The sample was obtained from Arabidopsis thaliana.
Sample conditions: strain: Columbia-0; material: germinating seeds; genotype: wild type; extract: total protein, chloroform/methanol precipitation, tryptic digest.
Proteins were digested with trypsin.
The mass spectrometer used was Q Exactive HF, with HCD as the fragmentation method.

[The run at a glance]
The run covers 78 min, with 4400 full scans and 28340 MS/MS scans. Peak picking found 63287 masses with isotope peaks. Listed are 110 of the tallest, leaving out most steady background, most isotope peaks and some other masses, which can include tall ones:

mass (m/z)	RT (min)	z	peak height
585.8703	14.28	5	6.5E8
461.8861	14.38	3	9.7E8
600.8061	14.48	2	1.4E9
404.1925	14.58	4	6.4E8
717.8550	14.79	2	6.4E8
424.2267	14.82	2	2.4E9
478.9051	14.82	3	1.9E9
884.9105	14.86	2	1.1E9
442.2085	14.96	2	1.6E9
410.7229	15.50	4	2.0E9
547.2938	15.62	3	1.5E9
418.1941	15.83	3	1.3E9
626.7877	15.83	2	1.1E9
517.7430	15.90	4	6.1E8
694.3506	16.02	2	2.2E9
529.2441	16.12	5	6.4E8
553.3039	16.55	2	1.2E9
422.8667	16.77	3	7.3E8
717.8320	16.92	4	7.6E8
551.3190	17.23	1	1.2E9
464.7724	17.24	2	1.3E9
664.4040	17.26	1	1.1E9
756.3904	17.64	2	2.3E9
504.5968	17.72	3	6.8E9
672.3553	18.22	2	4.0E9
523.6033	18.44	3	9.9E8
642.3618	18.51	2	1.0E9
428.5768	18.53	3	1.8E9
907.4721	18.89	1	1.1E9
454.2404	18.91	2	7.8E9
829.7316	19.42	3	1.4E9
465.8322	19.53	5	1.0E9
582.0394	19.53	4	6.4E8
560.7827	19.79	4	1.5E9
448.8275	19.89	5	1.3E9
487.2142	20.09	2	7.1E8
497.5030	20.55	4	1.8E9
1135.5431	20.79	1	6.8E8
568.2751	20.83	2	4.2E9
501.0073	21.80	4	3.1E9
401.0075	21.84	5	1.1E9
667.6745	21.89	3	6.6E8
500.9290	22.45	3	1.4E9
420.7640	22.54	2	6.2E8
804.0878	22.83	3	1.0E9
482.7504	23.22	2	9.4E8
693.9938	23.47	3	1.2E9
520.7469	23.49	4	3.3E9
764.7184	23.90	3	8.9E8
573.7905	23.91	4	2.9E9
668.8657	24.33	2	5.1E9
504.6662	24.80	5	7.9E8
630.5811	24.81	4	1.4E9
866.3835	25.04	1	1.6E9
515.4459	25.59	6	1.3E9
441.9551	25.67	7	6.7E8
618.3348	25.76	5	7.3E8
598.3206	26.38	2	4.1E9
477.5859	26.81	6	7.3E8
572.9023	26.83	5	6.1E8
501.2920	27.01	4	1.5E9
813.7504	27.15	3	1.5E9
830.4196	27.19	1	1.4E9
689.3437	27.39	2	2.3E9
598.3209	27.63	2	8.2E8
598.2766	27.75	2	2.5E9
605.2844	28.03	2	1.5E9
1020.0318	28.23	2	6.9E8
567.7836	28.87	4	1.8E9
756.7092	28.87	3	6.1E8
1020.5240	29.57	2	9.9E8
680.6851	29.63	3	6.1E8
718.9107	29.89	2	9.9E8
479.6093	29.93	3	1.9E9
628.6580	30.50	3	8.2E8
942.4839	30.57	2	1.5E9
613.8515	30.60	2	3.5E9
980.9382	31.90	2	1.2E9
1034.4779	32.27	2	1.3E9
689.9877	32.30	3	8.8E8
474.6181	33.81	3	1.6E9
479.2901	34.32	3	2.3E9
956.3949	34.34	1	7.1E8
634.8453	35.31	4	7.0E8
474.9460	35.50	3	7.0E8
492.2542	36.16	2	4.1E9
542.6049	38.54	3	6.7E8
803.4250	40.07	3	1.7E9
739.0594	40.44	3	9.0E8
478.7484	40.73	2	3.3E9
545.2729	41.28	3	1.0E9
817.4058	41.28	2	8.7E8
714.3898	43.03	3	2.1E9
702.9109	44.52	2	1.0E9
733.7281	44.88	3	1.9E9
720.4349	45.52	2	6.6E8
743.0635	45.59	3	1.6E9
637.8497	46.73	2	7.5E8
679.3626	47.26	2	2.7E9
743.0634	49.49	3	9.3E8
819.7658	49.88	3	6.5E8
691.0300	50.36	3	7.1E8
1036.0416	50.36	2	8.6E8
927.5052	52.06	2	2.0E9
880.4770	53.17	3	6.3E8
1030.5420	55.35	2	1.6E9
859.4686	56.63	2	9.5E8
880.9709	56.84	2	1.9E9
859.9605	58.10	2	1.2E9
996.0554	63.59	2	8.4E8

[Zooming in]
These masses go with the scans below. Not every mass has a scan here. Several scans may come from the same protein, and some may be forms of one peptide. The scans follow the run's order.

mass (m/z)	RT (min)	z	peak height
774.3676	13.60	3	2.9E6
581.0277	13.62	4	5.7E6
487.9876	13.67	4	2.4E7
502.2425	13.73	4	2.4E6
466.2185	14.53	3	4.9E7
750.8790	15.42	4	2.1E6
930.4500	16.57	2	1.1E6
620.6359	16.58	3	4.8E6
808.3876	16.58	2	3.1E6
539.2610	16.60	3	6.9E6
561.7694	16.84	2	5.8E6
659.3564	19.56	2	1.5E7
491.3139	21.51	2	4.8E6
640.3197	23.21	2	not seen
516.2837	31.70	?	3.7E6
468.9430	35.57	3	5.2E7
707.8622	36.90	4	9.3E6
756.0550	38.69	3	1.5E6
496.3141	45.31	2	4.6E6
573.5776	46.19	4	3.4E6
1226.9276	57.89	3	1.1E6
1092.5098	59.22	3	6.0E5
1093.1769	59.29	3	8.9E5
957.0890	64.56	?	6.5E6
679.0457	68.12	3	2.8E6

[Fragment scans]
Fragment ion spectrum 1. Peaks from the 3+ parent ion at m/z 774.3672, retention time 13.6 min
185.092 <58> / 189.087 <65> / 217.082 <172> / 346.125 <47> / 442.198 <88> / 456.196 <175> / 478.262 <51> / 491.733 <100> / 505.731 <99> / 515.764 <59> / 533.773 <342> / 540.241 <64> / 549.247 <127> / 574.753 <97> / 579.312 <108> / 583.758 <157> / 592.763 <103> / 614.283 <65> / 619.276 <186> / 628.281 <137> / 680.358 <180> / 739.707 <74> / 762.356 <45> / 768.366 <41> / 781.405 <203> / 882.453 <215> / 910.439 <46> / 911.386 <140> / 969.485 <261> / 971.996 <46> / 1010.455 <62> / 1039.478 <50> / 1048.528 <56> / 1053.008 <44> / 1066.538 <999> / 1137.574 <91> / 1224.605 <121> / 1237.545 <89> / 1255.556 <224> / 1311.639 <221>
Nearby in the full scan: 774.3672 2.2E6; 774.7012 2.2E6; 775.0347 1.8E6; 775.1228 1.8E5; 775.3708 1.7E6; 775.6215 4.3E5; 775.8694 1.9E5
Candidate sequences:
1. TDEGNKEHVSSAPSTTTTTTTR: confident, 99%
Ions assigned: 478.262 y4, 579.312 y5, 680.358 y6, 781.405 y7, 882.453 y8, 969.485 y9, 1066.538 y10, 533.773 y10 2+, 1137.574 y11, 1224.605 y12, 1311.639 y13, 1053.008 y20 2+, 217.082 b2, 346.125 b3, 911.386 b8, 456.196 b8 2+, 1010.455 b9, 505.731 b9 2+, 549.247 b10 2+, 592.763 b11 2+, 1255.556 b12, 628.281 b12 2+, 1048.528 y10-H2O, 540.241 b10-H2O 2+, 583.758 b11-H2O 2+, 1237.545 b12-H2O, 619.276 b12-H2O 2+, 189.087 a2, 768.366 precursor-H2O 3+, 185.092 internal PS

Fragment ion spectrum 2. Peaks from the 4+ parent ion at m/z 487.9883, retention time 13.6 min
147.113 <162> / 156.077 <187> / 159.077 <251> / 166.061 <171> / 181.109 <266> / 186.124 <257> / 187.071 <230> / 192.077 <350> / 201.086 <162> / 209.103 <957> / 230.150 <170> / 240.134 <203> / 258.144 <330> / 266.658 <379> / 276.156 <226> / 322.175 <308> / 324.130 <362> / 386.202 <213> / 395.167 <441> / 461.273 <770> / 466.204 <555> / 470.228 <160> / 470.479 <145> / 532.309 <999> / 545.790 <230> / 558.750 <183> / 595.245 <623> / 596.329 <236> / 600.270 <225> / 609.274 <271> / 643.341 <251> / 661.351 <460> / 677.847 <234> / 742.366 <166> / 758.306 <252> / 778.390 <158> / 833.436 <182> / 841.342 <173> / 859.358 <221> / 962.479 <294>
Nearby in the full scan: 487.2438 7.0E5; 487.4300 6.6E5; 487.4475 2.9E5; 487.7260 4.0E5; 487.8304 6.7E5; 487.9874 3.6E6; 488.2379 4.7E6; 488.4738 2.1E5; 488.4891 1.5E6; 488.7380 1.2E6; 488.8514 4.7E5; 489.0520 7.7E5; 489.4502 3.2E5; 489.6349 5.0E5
Candidate sequences:
1. AHDAAEYTKETAEAGKEK: confident, 99%
Ions assigned: 147.113 y1, 276.156 y2, 461.273 y4, 532.309 y5, 266.658 y5 2+, 661.351 y6, 833.436 y8, 962.479 y9, 545.790 y10 2+, 677.847 y12 2+, 742.366 y13 2+, 470.228 y17 4+, 209.103 b2, 324.130 b3, 395.167 b4, 466.204 b5, 595.245 b6, 758.306 b7, 859.358 b8, 558.750 b10 2+, 609.274 b11 2+, 258.144 y2-H2O, 643.341 y6-H2O, 322.175 y6-H2O 2+, 841.342 b8-H2O, 600.270 b11-H2O 2+, 181.109 a2, 159.077 internal DA-CO, 186.124 internal GK, 187.071 internal DA, 201.086 internal AE, 230.150 internal TK, 386.202 internal EAGK, 470.479 y17 4+ iso1

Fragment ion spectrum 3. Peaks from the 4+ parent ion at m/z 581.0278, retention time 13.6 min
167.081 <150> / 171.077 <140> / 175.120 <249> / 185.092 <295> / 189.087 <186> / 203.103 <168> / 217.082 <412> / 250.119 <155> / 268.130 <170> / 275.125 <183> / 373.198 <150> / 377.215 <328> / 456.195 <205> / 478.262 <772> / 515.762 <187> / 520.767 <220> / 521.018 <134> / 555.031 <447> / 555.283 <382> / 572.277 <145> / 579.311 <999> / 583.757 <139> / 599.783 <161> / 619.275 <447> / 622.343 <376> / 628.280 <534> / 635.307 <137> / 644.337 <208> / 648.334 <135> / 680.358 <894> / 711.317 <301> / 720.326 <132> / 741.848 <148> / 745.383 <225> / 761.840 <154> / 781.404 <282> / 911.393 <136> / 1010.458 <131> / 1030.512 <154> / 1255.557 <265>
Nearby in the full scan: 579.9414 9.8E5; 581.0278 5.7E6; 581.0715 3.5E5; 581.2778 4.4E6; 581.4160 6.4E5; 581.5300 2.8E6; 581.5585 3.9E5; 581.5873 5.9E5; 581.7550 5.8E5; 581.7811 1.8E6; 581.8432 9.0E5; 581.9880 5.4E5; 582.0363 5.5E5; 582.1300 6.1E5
Same neutral mass as scan 1, at another charge and at about the same time. Recurring here: that scan's b8 2+, b9, b12, b12 2+, y4, y5, y6 and y7.
Candidate sequences:
1. TDEGNKEHVSSAPSTTTTTTTR: confident, 99%
Ions assigned: 175.120 y1, 377.215 y3, 478.262 y4, 579.311 y5, 680.358 y6, 781.404 y7, 217.082 b2, 911.393 b8, 456.195 b8 2+, 1010.458 b9, 1255.557 b12, 628.280 b12 2+, 720.326 b14 2+, 583.757 b11-H2O 2+, 619.275 b12-H2O 2+, 711.317 b14-H2O 2+, 761.840 b15-H2O 2+, 189.087 a2, 167.081 internal PS-H2O, 185.092 internal PS, 203.103 internal TT

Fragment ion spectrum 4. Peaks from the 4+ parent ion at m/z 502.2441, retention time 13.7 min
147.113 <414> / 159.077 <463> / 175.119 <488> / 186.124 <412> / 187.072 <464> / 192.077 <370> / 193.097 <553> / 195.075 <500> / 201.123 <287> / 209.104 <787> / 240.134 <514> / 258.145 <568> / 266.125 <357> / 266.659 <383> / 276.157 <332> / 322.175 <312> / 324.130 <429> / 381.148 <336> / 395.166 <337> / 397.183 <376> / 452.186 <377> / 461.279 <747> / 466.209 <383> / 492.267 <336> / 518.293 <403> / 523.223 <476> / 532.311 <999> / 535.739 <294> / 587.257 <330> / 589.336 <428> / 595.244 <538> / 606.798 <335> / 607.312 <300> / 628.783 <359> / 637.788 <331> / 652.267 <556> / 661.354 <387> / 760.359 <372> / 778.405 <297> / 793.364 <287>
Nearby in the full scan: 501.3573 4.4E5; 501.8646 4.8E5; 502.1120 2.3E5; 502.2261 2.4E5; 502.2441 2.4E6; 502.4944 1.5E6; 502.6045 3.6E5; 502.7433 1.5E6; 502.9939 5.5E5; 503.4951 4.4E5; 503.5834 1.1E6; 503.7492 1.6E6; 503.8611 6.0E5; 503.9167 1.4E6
Candidate sequences:
1. AHDAAEYTK[+57.0215]ETAEAGKEK: unlikely, 30%
2. [+57.0215]-AHDAAEYTKETAEAGKEK: unlikely, 20%
3. AHDAAE[+57.0215]YTKETAEAGKEK: unlikely, 10%
4. AHDAAEYTKE[+57.0215]TAEAGKEK: unlikely, 5%
Ions assigned, taking the likeliest candidate: 147.113 y1, 276.157 y2, 461.279 y4, 532.311 y5, 266.659 y5 2+, 661.354 y6, 209.104 b2, 324.130 b3, 395.166 b4, 466.209 b5, 595.244 b6, 587.257 b10 2+, 637.788 b11 2+, 258.145 y2-H2O, 322.175 y6-H2O 2+, 628.783 b11-H2O 2+, 159.077 internal DA-CO, 186.124 internal GK, 187.072 internal DA

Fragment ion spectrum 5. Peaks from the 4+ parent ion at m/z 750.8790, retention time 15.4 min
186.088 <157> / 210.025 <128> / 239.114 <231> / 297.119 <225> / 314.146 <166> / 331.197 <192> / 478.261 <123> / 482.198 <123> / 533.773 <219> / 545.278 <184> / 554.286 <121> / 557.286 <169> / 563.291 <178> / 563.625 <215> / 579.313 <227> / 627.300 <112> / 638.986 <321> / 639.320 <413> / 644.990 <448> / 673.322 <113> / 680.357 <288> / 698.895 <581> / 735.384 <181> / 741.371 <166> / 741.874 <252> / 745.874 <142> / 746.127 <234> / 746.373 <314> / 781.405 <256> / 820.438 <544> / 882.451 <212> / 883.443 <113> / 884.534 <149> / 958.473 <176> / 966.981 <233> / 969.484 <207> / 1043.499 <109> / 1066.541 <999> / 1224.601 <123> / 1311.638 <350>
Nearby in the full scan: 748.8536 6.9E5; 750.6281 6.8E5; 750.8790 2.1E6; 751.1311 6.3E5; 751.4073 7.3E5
Candidate sequences:
1. HTLGLRTDEGNKEHVSSAPSTTTTTTTR picked at isotope +2: probable, 90%
Ions assigned: 478.261 y4, 579.313 y5, 680.357 y6, 781.405 y7, 882.451 y8, 969.484 y9, 1066.541 y10, 533.773 y10 2+, 1224.601 y12, 1311.638 y13, 239.114 b2, 563.291 b15 3+, 966.981 b18 2+, 644.990 b18 3+, 958.473 b18-NH3 2+, 745.874 precursor-H2O 4+, 746.127 precursor-NH3 4+, 563.625 b15 3+ iso1, 746.373 precursor-NH3 4+ iso1

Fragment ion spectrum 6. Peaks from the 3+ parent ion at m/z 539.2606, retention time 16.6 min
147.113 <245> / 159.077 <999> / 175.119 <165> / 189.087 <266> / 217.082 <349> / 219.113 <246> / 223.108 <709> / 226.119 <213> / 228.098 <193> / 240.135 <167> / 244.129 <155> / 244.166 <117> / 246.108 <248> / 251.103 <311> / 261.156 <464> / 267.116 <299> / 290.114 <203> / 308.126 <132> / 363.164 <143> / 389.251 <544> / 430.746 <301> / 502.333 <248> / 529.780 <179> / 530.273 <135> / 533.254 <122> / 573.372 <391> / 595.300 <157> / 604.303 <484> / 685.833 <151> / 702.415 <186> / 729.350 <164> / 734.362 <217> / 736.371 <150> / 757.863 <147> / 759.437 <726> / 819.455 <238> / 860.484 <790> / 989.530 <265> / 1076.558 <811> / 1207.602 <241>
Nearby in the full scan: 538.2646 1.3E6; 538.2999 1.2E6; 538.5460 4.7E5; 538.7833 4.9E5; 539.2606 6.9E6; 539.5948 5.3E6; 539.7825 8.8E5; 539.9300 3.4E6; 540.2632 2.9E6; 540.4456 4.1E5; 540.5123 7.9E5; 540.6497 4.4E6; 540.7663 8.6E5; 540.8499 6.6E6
Candidate sequences:
1. TGSYMSETGEAIKNK: confident, 99%
Ions assigned: 147.113 y1, 261.156 y2, 389.251 y3, 502.333 y4, 573.372 y5, 702.415 y6, 759.437 y7, 860.484 y8, 430.746 y8 2+, 989.530 y9, 1076.558 y10, 1207.602 y11, 604.303 y11 2+, 685.833 y12 2+, 729.350 y13 2+, 757.863 y14 2+, 159.077 b2, 246.108 b3, 244.129 y2-NH3, 529.780 y10-H2O 2+, 530.273 y10-NH3 2+, 595.300 y11-H2O 2+, 228.098 b3-H2O, 533.254 precursor-H2O 3+, 189.087 internal SE-CO, 217.082 internal SE, 223.108 internal SY-CO, 251.103 internal SY, 290.114 internal GSY-H2O, 308.126 internal GSY

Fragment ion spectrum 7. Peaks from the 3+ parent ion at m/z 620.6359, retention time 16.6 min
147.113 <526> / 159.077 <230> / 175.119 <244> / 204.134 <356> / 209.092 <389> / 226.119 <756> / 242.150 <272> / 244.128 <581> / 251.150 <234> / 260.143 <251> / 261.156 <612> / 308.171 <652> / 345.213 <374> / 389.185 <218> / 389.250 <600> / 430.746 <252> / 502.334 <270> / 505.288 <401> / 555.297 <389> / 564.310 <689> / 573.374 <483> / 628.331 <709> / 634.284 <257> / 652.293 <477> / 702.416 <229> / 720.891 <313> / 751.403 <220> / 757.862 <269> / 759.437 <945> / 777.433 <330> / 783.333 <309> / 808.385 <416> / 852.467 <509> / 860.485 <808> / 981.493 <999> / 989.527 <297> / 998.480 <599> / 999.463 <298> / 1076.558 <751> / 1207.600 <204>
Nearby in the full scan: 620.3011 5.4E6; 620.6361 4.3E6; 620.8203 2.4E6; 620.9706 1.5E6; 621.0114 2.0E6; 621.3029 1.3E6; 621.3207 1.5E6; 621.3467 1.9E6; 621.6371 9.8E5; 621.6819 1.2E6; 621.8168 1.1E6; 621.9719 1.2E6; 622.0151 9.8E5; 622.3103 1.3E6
Candidate sequences:
1. DKTGSYMSETGEAIKNK picked at isotope +1: confident, 99%
Ions assigned: 147.113 y1, 261.156 y2, 389.250 y3, 502.334 y4, 573.374 y5, 702.416 y6, 759.437 y7, 860.485 y8, 430.746 y8 2+, 989.527 y9, 1076.558 y10, 1207.600 y11, 757.862 y14 2+, 808.385 y15 2+, 244.128 b2, 652.293 b6, 783.333 b7, 226.119 b2-H2O, 634.284 b6-H2O, 159.077 internal TG

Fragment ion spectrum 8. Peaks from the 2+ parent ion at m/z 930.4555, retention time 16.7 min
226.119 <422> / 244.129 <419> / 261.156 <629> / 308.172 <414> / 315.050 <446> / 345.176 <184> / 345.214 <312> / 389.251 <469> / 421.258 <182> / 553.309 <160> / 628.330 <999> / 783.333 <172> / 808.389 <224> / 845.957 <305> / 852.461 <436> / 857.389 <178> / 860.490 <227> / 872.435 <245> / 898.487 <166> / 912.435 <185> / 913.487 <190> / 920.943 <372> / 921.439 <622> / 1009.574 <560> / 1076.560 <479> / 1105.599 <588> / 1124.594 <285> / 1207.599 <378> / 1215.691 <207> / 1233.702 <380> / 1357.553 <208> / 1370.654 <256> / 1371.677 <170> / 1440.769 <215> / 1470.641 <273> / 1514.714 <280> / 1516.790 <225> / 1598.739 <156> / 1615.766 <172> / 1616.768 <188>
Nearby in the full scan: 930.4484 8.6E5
Candidate sequences:
1. DKTGSYMSETGEAIKNK picked at isotope +1: confident, 99%
Ions assigned: 261.156 y2, 389.251 y3, 860.490 y8, 1076.560 y10, 1207.599 y11, 1370.654 y12, 1514.714 y14, 1615.766 y15, 808.389 y15 2+, 872.435 y16 2+, 244.129 b2, 345.176 b3, 783.333 b7, 1357.553 b13, 1470.641 b14, 1598.739 b15, 226.119 b2-H2O, 920.943 precursor-H2O 2+, 921.439 precursor-NH3 2+, 1616.768 y15 iso1

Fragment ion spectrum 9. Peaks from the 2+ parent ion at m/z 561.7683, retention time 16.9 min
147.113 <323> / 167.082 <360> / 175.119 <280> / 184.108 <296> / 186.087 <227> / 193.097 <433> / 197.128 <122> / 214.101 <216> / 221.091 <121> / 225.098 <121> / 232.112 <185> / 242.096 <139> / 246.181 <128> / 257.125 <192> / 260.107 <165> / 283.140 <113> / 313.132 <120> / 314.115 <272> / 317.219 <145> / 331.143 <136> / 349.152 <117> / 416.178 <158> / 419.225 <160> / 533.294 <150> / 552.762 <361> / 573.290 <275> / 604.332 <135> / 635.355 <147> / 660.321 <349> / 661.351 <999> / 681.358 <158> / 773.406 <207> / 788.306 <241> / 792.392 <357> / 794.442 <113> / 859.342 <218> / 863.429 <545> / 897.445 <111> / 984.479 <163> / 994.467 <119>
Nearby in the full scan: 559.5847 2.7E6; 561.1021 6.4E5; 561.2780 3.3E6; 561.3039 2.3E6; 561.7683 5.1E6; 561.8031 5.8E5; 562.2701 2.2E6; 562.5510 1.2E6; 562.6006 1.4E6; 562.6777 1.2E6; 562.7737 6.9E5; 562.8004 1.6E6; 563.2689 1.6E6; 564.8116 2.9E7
Candidate sequences:
1. QMAMGATDAVK: confident, 99%
Ions assigned: 147.113 y1, 246.181 y2, 317.219 y3, 533.294 y5, 604.332 y6, 661.351 y7, 792.392 y8, 863.429 y9, 994.467 y10, 260.107 b2, 331.143 b3, 242.096 b2-H2O, 313.132 b3-H2O, 314.115 b3-NH3, 788.306 b8-H2O, 859.342 b9-H2O, 232.112 a2, 552.762 precursor-H2O 2+

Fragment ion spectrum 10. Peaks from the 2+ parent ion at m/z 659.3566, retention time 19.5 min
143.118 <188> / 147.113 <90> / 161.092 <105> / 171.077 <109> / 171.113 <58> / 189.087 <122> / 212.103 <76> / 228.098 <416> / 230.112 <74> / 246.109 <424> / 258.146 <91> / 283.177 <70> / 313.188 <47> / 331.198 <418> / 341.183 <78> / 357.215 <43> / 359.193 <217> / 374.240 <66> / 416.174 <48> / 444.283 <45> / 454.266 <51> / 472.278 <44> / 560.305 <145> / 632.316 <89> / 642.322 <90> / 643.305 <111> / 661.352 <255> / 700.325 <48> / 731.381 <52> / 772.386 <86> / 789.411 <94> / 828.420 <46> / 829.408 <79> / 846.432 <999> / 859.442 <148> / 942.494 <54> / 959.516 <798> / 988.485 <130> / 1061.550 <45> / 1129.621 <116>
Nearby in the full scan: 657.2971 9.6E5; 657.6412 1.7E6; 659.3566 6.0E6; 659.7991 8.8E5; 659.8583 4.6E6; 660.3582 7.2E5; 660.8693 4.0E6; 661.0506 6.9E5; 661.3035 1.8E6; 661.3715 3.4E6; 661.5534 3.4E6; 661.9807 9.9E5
Candidate sequences:
1. TSGILGQTGEQVK: confident, 99%
Ions assigned: 147.113 y1, 374.240 y3, 560.305 y5, 661.352 y6, 789.411 y7, 846.432 y8, 959.516 y9, 1129.621 y11, 189.087 b2, 246.109 b3, 359.193 b4, 472.278 b5, 357.215 y3-NH3, 772.386 y7-NH3, 828.420 y8-H2O, 829.408 y8-NH3, 942.494 y9-NH3, 171.077 b2-H2O, 228.098 b3-H2O, 341.183 b4-H2O, 454.266 b5-H2O, 161.092 a2, 331.198 a4, 444.283 a5, 143.118 internal GI-CO, 171.113 internal GI, 212.103 internal QT-H2O, 230.112 internal QT, 258.146 internal SGI

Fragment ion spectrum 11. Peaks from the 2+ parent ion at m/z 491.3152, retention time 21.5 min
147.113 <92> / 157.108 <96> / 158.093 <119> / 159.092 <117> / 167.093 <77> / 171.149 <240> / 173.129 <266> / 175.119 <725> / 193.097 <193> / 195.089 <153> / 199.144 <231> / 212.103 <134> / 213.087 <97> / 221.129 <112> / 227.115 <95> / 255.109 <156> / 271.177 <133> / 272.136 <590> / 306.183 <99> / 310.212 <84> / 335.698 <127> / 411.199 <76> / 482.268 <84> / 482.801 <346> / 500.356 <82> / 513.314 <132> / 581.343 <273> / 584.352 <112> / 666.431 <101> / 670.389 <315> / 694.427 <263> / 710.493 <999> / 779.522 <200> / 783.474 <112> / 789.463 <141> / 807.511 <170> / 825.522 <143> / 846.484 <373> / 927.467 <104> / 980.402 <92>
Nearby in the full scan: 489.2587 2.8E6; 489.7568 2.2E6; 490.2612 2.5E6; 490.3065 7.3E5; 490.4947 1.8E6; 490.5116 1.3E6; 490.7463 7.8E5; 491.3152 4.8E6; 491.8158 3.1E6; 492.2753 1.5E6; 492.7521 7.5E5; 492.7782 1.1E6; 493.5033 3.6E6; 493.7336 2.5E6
Candidate sequences:
1. RDPIVILR: confident, 99%
Ions assigned: 175.119 y1, 500.356 y4, 710.493 y6, 825.522 y7, 272.136 b2, 482.268 b4, 581.343 b5, 694.427 b6, 807.511 b7, 157.108 y1-H2O, 158.093 y1-NH3, 271.177 y2-NH3, 255.109 b2-NH3, 666.431 a6, 482.801 precursor-NH3 2+, 213.087 internal DP, 310.212 internal PIV

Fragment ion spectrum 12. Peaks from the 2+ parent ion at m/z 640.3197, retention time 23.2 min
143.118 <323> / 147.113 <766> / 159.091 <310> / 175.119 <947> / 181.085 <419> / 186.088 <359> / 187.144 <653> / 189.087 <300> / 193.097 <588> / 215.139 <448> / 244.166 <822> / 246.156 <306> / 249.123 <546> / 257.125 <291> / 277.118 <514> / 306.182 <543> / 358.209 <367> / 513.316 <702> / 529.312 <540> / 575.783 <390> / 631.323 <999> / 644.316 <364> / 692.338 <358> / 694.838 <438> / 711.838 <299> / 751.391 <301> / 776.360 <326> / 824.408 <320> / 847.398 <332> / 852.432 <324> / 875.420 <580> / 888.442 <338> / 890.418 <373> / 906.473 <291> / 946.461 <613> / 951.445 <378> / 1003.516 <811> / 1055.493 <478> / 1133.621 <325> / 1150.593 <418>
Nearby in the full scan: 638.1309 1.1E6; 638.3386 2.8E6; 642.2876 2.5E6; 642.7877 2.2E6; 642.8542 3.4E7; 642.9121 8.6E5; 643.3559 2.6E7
Candidate sequences:
1. YGLASDNVVDAR: probable, 85%
Ions assigned: 175.119 y1, 246.156 y2, 875.420 y8, 946.461 y9, 193.097 a2, 306.182 a3, 631.323 precursor-H2O 2+

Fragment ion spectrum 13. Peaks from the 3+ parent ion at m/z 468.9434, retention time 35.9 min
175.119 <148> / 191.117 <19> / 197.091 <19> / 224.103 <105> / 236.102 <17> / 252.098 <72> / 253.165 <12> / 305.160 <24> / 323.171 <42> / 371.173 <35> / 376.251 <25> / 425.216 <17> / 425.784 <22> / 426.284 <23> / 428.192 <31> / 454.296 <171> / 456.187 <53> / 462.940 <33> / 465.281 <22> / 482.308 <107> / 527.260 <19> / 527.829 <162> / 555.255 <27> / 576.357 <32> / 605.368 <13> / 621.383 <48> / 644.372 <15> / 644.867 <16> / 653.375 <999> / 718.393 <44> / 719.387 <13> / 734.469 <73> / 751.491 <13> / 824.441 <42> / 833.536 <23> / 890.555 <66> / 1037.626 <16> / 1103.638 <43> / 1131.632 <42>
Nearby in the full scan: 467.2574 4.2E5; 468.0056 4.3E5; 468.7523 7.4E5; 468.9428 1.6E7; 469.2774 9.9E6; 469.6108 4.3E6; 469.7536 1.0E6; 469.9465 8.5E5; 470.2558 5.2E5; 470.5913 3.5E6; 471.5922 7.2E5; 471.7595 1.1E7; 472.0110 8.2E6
Candidate sequences: unassigned

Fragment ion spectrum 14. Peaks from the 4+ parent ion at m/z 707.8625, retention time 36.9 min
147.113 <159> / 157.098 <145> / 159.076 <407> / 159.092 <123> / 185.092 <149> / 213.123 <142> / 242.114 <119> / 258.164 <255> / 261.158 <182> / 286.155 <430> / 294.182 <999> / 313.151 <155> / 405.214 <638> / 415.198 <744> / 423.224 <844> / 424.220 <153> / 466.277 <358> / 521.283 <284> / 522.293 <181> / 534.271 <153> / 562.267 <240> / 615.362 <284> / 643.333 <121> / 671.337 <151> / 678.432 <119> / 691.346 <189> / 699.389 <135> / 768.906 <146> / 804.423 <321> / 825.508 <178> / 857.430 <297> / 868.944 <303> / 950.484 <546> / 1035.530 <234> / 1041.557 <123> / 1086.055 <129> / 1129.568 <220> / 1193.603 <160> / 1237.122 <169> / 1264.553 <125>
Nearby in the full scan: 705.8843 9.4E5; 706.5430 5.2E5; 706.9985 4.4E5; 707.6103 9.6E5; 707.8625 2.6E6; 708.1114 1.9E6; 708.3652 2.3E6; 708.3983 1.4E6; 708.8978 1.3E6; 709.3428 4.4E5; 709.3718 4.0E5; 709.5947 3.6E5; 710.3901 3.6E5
Candidate sequences:
1. SAVPSGASTGIYEALELRDGDKSVYGGK picked at isotope +1: confident, 99%
Ions assigned: 147.113 y1, 261.158 y3, 424.220 y4, 768.906 y14 2+, 804.423 y15 2+, 868.944 y16 2+, 950.484 y17 2+, 1035.530 y19 2+, 1086.055 y20 2+, 1129.568 y21 2+, 1193.603 y23 2+, 1237.122 y24 2+, 857.430 y25 3+, 159.076 b2, 242.114 internal PSG, 313.151 internal PSGA

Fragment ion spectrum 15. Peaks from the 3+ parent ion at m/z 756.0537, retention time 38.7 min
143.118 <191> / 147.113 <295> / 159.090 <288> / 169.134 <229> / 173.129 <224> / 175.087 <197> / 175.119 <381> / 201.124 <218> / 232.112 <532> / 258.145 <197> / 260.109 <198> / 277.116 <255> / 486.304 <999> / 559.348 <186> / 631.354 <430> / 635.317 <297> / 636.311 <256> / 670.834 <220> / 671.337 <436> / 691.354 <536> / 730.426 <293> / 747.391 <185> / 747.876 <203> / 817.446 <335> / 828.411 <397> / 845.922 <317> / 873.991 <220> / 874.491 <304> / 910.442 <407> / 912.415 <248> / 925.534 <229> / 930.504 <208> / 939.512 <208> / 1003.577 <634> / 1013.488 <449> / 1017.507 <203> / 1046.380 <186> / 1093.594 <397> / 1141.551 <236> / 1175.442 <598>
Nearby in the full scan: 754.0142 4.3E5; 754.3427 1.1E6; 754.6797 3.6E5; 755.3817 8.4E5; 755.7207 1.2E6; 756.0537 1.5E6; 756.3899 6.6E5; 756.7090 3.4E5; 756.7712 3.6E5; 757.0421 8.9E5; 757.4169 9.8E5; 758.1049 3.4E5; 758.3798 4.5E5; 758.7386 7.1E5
Candidate sequences:
1. SN[+0.9840]GQMLAINEIYEKNPTTIK picked at isotope +1: probable, 85%
Ions assigned: 147.113 y1, 559.348 y5, 1093.594 y9, 817.446 y14 2+, 873.991 y15 2+, 939.512 y16 2+, 930.504 y16-H2O 2+, 874.491 y15 2+ iso1

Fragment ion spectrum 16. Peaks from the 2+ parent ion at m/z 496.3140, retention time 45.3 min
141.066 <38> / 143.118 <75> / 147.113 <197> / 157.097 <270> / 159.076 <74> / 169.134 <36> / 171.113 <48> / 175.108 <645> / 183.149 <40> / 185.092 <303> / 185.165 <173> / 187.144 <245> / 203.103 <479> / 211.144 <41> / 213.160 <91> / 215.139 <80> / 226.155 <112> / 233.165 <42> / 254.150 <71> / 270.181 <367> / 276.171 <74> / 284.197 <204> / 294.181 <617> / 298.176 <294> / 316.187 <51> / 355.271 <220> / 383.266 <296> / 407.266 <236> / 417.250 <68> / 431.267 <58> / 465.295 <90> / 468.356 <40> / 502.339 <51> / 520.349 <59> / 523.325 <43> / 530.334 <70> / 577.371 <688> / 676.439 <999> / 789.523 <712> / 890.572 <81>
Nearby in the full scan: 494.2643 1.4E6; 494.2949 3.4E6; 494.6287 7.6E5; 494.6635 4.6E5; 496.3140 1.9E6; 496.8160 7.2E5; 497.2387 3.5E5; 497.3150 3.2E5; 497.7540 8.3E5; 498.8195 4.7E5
Candidate sequences:
1. GLIISFTLK: probable, 90%
Ions assigned: 147.113 y1, 298.176 y5 2+, 171.113 b2, 284.197 b3, 143.118 a2

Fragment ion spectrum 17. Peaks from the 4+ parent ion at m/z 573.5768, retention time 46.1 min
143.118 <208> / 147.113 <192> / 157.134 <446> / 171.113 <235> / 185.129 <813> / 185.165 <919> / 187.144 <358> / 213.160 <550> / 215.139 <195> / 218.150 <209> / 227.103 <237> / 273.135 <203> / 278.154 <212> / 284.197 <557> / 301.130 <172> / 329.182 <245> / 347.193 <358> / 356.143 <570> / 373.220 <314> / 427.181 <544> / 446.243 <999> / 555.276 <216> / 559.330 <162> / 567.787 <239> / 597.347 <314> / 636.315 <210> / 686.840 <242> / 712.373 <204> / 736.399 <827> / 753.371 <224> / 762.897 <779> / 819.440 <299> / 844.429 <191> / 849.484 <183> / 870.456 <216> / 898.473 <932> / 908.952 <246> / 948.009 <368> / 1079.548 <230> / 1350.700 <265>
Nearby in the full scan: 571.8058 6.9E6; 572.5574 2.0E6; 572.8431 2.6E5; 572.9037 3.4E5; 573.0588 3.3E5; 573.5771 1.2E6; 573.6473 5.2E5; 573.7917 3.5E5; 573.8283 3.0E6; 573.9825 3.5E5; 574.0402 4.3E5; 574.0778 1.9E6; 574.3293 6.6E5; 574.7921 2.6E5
Candidate sequences:
1. IAVLVGTITDDLRVHEIPAMK: confident, 99%
Ions assigned: 147.113 y1, 278.154 y2, 446.243 y4, 559.330 y5, 597.347 y10 2+, 712.373 y12 2+, 762.897 y13 2+, 819.440 y14 2+, 898.473 y16 2+, 948.009 y17 2+, 185.129 b2, 284.197 b3, 157.134 a2, 143.118 internal AV-CO, 171.113 internal AV, 185.165 internal VL-CO, 187.144 internal TI-CO, 213.160 internal VL, 215.139 internal TI

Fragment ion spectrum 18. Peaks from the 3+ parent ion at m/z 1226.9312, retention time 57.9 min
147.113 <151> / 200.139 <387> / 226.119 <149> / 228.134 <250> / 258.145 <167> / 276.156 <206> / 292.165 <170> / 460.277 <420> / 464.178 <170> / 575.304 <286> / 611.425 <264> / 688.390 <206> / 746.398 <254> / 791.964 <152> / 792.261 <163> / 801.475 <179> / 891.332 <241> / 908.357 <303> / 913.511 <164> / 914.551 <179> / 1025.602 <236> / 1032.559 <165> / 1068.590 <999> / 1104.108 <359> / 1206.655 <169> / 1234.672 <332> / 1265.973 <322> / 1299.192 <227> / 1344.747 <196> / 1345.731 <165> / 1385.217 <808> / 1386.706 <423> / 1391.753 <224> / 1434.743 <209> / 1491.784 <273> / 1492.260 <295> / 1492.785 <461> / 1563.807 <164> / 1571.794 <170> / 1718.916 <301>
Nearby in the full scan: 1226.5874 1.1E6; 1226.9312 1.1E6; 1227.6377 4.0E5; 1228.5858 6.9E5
Candidate sequences:
1. YGQDAC[+57.0215]NVGDEGGFAPNVQDNREGLVLLIDAIEK picked at isotope +2: confident, 99%
Ions assigned: 147.113 y1, 276.156 y2, 460.277 y4, 575.304 y5, 688.390 y6, 801.475 y7, 914.551 y8, 791.964 y14 2+, 913.511 y16 2+, 1068.590 y19 2+, 1104.108 y20 2+, 1234.672 y23 2+, 1299.192 y24 2+, 1385.217 y26 2+, 1434.743 y27 2+, 1491.784 y28 2+, 1571.794 y29 2+, 464.178 b4, 908.357 b8, 258.145 y2-H2O, 792.261 b7-NH3, 891.332 b8-NH3, 200.139 internal VQ-CO, 228.134 internal VQ

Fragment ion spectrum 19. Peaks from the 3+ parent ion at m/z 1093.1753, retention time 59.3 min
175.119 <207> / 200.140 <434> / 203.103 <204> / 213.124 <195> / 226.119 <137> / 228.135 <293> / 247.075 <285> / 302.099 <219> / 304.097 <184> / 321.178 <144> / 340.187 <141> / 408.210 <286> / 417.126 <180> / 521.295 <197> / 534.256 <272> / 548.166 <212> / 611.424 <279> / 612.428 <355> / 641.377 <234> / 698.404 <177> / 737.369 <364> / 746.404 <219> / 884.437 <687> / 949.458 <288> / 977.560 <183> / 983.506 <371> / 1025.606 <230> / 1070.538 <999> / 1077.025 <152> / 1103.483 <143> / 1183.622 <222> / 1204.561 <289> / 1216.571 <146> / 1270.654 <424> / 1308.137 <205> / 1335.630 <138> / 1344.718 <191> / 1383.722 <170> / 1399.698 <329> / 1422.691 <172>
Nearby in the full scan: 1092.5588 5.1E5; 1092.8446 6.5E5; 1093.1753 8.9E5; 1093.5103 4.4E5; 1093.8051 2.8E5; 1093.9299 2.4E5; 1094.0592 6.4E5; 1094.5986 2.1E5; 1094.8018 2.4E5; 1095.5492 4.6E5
Candidate sequences:
1. MDGEDLSEFVHGPGYEIESISVFSELSSSK picked at isotope +2: confident, 99%
Ions assigned: 321.178 y3, 408.210 y4, 521.295 y5, 737.369 y7, 884.437 y8, 983.506 y9, 1070.538 y10, 1183.622 y11, 1270.654 y12, 1399.698 y13, 1077.025 y20 2+, 1308.137 y24 2+, 247.075 b2, 304.097 b3, 548.166 b5, 1103.483 b20 2+, 302.099 internal DGE, 417.126 internal DGED

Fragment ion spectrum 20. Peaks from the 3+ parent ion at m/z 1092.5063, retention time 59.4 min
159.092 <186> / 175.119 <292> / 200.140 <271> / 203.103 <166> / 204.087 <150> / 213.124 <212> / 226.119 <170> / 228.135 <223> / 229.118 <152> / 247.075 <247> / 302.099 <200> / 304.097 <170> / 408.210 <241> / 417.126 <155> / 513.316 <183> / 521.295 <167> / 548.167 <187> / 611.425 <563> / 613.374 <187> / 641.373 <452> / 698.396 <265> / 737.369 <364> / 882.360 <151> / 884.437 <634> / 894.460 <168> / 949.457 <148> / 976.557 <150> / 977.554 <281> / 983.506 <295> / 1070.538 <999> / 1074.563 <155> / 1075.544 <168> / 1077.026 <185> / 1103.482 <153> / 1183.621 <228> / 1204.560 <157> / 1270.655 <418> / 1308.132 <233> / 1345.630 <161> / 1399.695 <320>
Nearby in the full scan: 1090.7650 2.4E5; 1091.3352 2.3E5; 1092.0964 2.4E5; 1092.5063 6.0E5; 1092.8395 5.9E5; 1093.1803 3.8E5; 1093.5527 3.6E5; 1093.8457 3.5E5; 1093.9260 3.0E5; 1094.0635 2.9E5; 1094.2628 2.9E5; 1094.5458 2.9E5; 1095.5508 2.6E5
Candidate sequences:
1. MDGEDLSEFVHGPGYEIESISVFSELSSSK: confident, 99%
Ions assigned: 408.210 y4, 521.295 y5, 737.369 y7, 884.437 y8, 983.506 y9, 1070.538 y10, 1183.621 y11, 1270.655 y12, 1399.695 y13, 1077.026 y20 2+, 1308.132 y24 2+, 247.075 b2, 304.097 b3, 548.167 b5, 882.360 b16 2+, 1103.482 b20 2+, 229.118 internal DL, 302.099 internal DGE, 417.126 internal DGED

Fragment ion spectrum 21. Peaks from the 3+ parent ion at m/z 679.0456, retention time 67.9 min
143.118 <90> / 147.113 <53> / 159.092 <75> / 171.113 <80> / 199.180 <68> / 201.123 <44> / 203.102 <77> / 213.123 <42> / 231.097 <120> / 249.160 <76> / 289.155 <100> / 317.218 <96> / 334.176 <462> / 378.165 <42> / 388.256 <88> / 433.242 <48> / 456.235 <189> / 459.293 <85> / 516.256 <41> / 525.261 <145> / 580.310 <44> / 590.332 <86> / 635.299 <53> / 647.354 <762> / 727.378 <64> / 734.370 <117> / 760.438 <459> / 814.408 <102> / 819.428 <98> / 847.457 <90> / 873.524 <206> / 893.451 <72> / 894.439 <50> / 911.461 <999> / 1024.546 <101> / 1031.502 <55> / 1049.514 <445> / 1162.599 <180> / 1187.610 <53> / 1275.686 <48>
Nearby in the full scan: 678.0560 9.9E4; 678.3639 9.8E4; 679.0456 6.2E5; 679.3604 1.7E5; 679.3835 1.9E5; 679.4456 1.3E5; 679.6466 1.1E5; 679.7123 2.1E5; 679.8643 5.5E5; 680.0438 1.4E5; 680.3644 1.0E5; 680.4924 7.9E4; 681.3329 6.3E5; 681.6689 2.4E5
Candidate sequences:
1. TEFKEVLSDILLGMAAGLK: confident, 99%
Ions assigned: 147.113 y1, 317.218 y3, 388.256 y4, 459.293 y5, 590.332 y6, 647.354 y7, 760.438 y8, 873.524 y9, 231.097 b2, 378.165 b3, 635.299 b5, 734.370 b6, 847.457 b7, 1049.514 b9, 525.261 b9 2+, 1162.599 b10, 1275.686 b11, 1031.502 b9-H2O, 516.256 b9-H2O 2+, 203.102 a2, 201.123 internal LS
Likely also present: GLYLPSFFNTAK, 2+, precursor 679.36. Ions: 171.113 b2, 334.176 b3, 433.242 y4, 580.310 y5, 727.378 y6, 814.408 y7, 911.461 y8, 1024.546 y9, 1187.610 y10

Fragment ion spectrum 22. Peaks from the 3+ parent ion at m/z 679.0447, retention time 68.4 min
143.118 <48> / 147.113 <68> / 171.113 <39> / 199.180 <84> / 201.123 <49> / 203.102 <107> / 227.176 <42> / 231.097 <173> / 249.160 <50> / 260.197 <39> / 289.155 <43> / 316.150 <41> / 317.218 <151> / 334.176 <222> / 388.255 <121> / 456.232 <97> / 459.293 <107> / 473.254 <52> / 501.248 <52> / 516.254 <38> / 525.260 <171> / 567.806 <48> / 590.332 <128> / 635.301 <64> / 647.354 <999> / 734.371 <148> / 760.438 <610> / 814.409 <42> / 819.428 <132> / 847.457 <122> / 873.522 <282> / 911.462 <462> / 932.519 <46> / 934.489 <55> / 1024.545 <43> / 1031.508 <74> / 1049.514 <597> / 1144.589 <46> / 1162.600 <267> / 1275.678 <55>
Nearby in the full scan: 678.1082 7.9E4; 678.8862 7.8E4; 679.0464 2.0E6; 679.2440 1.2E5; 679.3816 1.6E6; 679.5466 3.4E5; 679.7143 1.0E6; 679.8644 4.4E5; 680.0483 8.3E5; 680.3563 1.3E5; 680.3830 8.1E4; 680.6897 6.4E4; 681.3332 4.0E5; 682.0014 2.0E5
The same precursor as scan 21. The peaks in common include that scan's y1, y3, y4, y5, y6, y7, y8 and y9.
Candidate sequences:
1. TEFKEVLSDILLGMAAGLK: confident, 99%
Ions assigned: 147.113 y1, 260.197 y2, 317.218 y3, 388.255 y4, 459.293 y5, 590.332 y6, 647.354 y7, 760.438 y8, 873.522 y9, 231.097 b2, 635.301 b5, 734.371 b6, 847.457 b7, 934.489 b8, 1049.514 b9, 525.260 b9 2+, 1162.600 b10, 1275.678 b11, 1031.508 b9-H2O, 516.254 b9-H2O 2+, 1144.589 b10-H2O, 203.102 a2, 143.118 internal LG-CO, 171.113 internal LG, 199.180 internal IL-CO, 201.123 internal LS, 227.176 internal IL, 316.150 internal LSD

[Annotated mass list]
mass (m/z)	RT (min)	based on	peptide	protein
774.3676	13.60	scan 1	TDEGNKEHVSSAPSTTTTTTTR	LEA7
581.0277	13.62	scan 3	TDEGNKEHVSSAPSTTTTTTTR	LEA7
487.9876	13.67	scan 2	AHDAAEYTKETAEAGKEK	LEA7
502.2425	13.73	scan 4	AHDAAEYTK[+57.0215]ETAEAGKEK (only a guess)	LEA7, if the peptide is right
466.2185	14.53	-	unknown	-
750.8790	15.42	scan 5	HTLGLRTDEGNKEHVSSAPSTTTTTTTR picked at isotope +2	LEA7
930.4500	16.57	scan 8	DKTGSYMSETGEAIKNK picked at isotope +1	LEA7
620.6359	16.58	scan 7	DKTGSYMSETGEAIKNK picked at isotope +1	LEA7
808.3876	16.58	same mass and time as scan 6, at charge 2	TGSYMSETGEAIKNK	LEA7
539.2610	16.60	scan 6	TGSYMSETGEAIKNK	LEA7
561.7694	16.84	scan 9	QMAMGATDAVK	LEA7
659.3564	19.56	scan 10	TSGILGQTGEQVK	LEA7
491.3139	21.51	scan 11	RDPIVILR	EF-hand domain-containing protein (A0A178V2T0)
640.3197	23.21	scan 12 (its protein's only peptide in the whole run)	YGLASDNVVDAR	FAD-OXR (rests on one peptide)
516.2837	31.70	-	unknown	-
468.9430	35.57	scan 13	unknown	-
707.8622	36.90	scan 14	SAVPSGASTGIYEALELRDGDKSVYGGK picked at isotope +1	ENO1
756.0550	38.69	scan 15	SN[+0.9840]GQMLAINEIYEKNPTTIK picked at isotope +1	RPL18AB
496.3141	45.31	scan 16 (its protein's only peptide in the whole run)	GLIISFTLK	LA1 (rests on one peptide)
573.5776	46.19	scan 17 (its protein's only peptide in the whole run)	IAVLVGTITDDLRVHEIPAMK	RPL18B (or a close relative) (rests on one peptide)
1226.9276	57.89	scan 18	YGQDAC[+57.0215]NVGDEGGFAPNVQDNREGLVLLIDAIEK picked at isotope +2	ENO1
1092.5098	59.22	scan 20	MDGEDLSEFVHGPGYEIESISVFSELSSSK	EF-hand domain-containing protein (A0A178V2T0)
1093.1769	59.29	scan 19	MDGEDLSEFVHGPGYEIESISVFSELSSSK picked at isotope +2	EF-hand domain-containing protein (A0A178V2T0)
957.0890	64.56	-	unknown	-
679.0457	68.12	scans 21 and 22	TEFKEVLSDILLGMAAGLK	EF-hand domain-containing protein (A0A178V2T0)

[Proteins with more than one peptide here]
- Scans 1, 2, 3, 5, 6, 7, 8, 9 and 10: 7 peptides of Late embryogenesis abundant protein 7 (LEA7, Q96270). These scans cover residues 78-164 of its 169 residues. Scan 4 may belong here too.
- Scans 11, 19, 20, 21 and 22: 3 peptides of EF-hand domain-containing protein (AXX17_At4g44130, A0A178V2T0). These scans cover residues 98-154 of its 375 residues.
- Scans 14 and 18: 2 peptides of Enolase 1, chloroplastic (ENO1, Q9C9C4). These scans cover residues 80-107 and 245-278 of its 477 residues.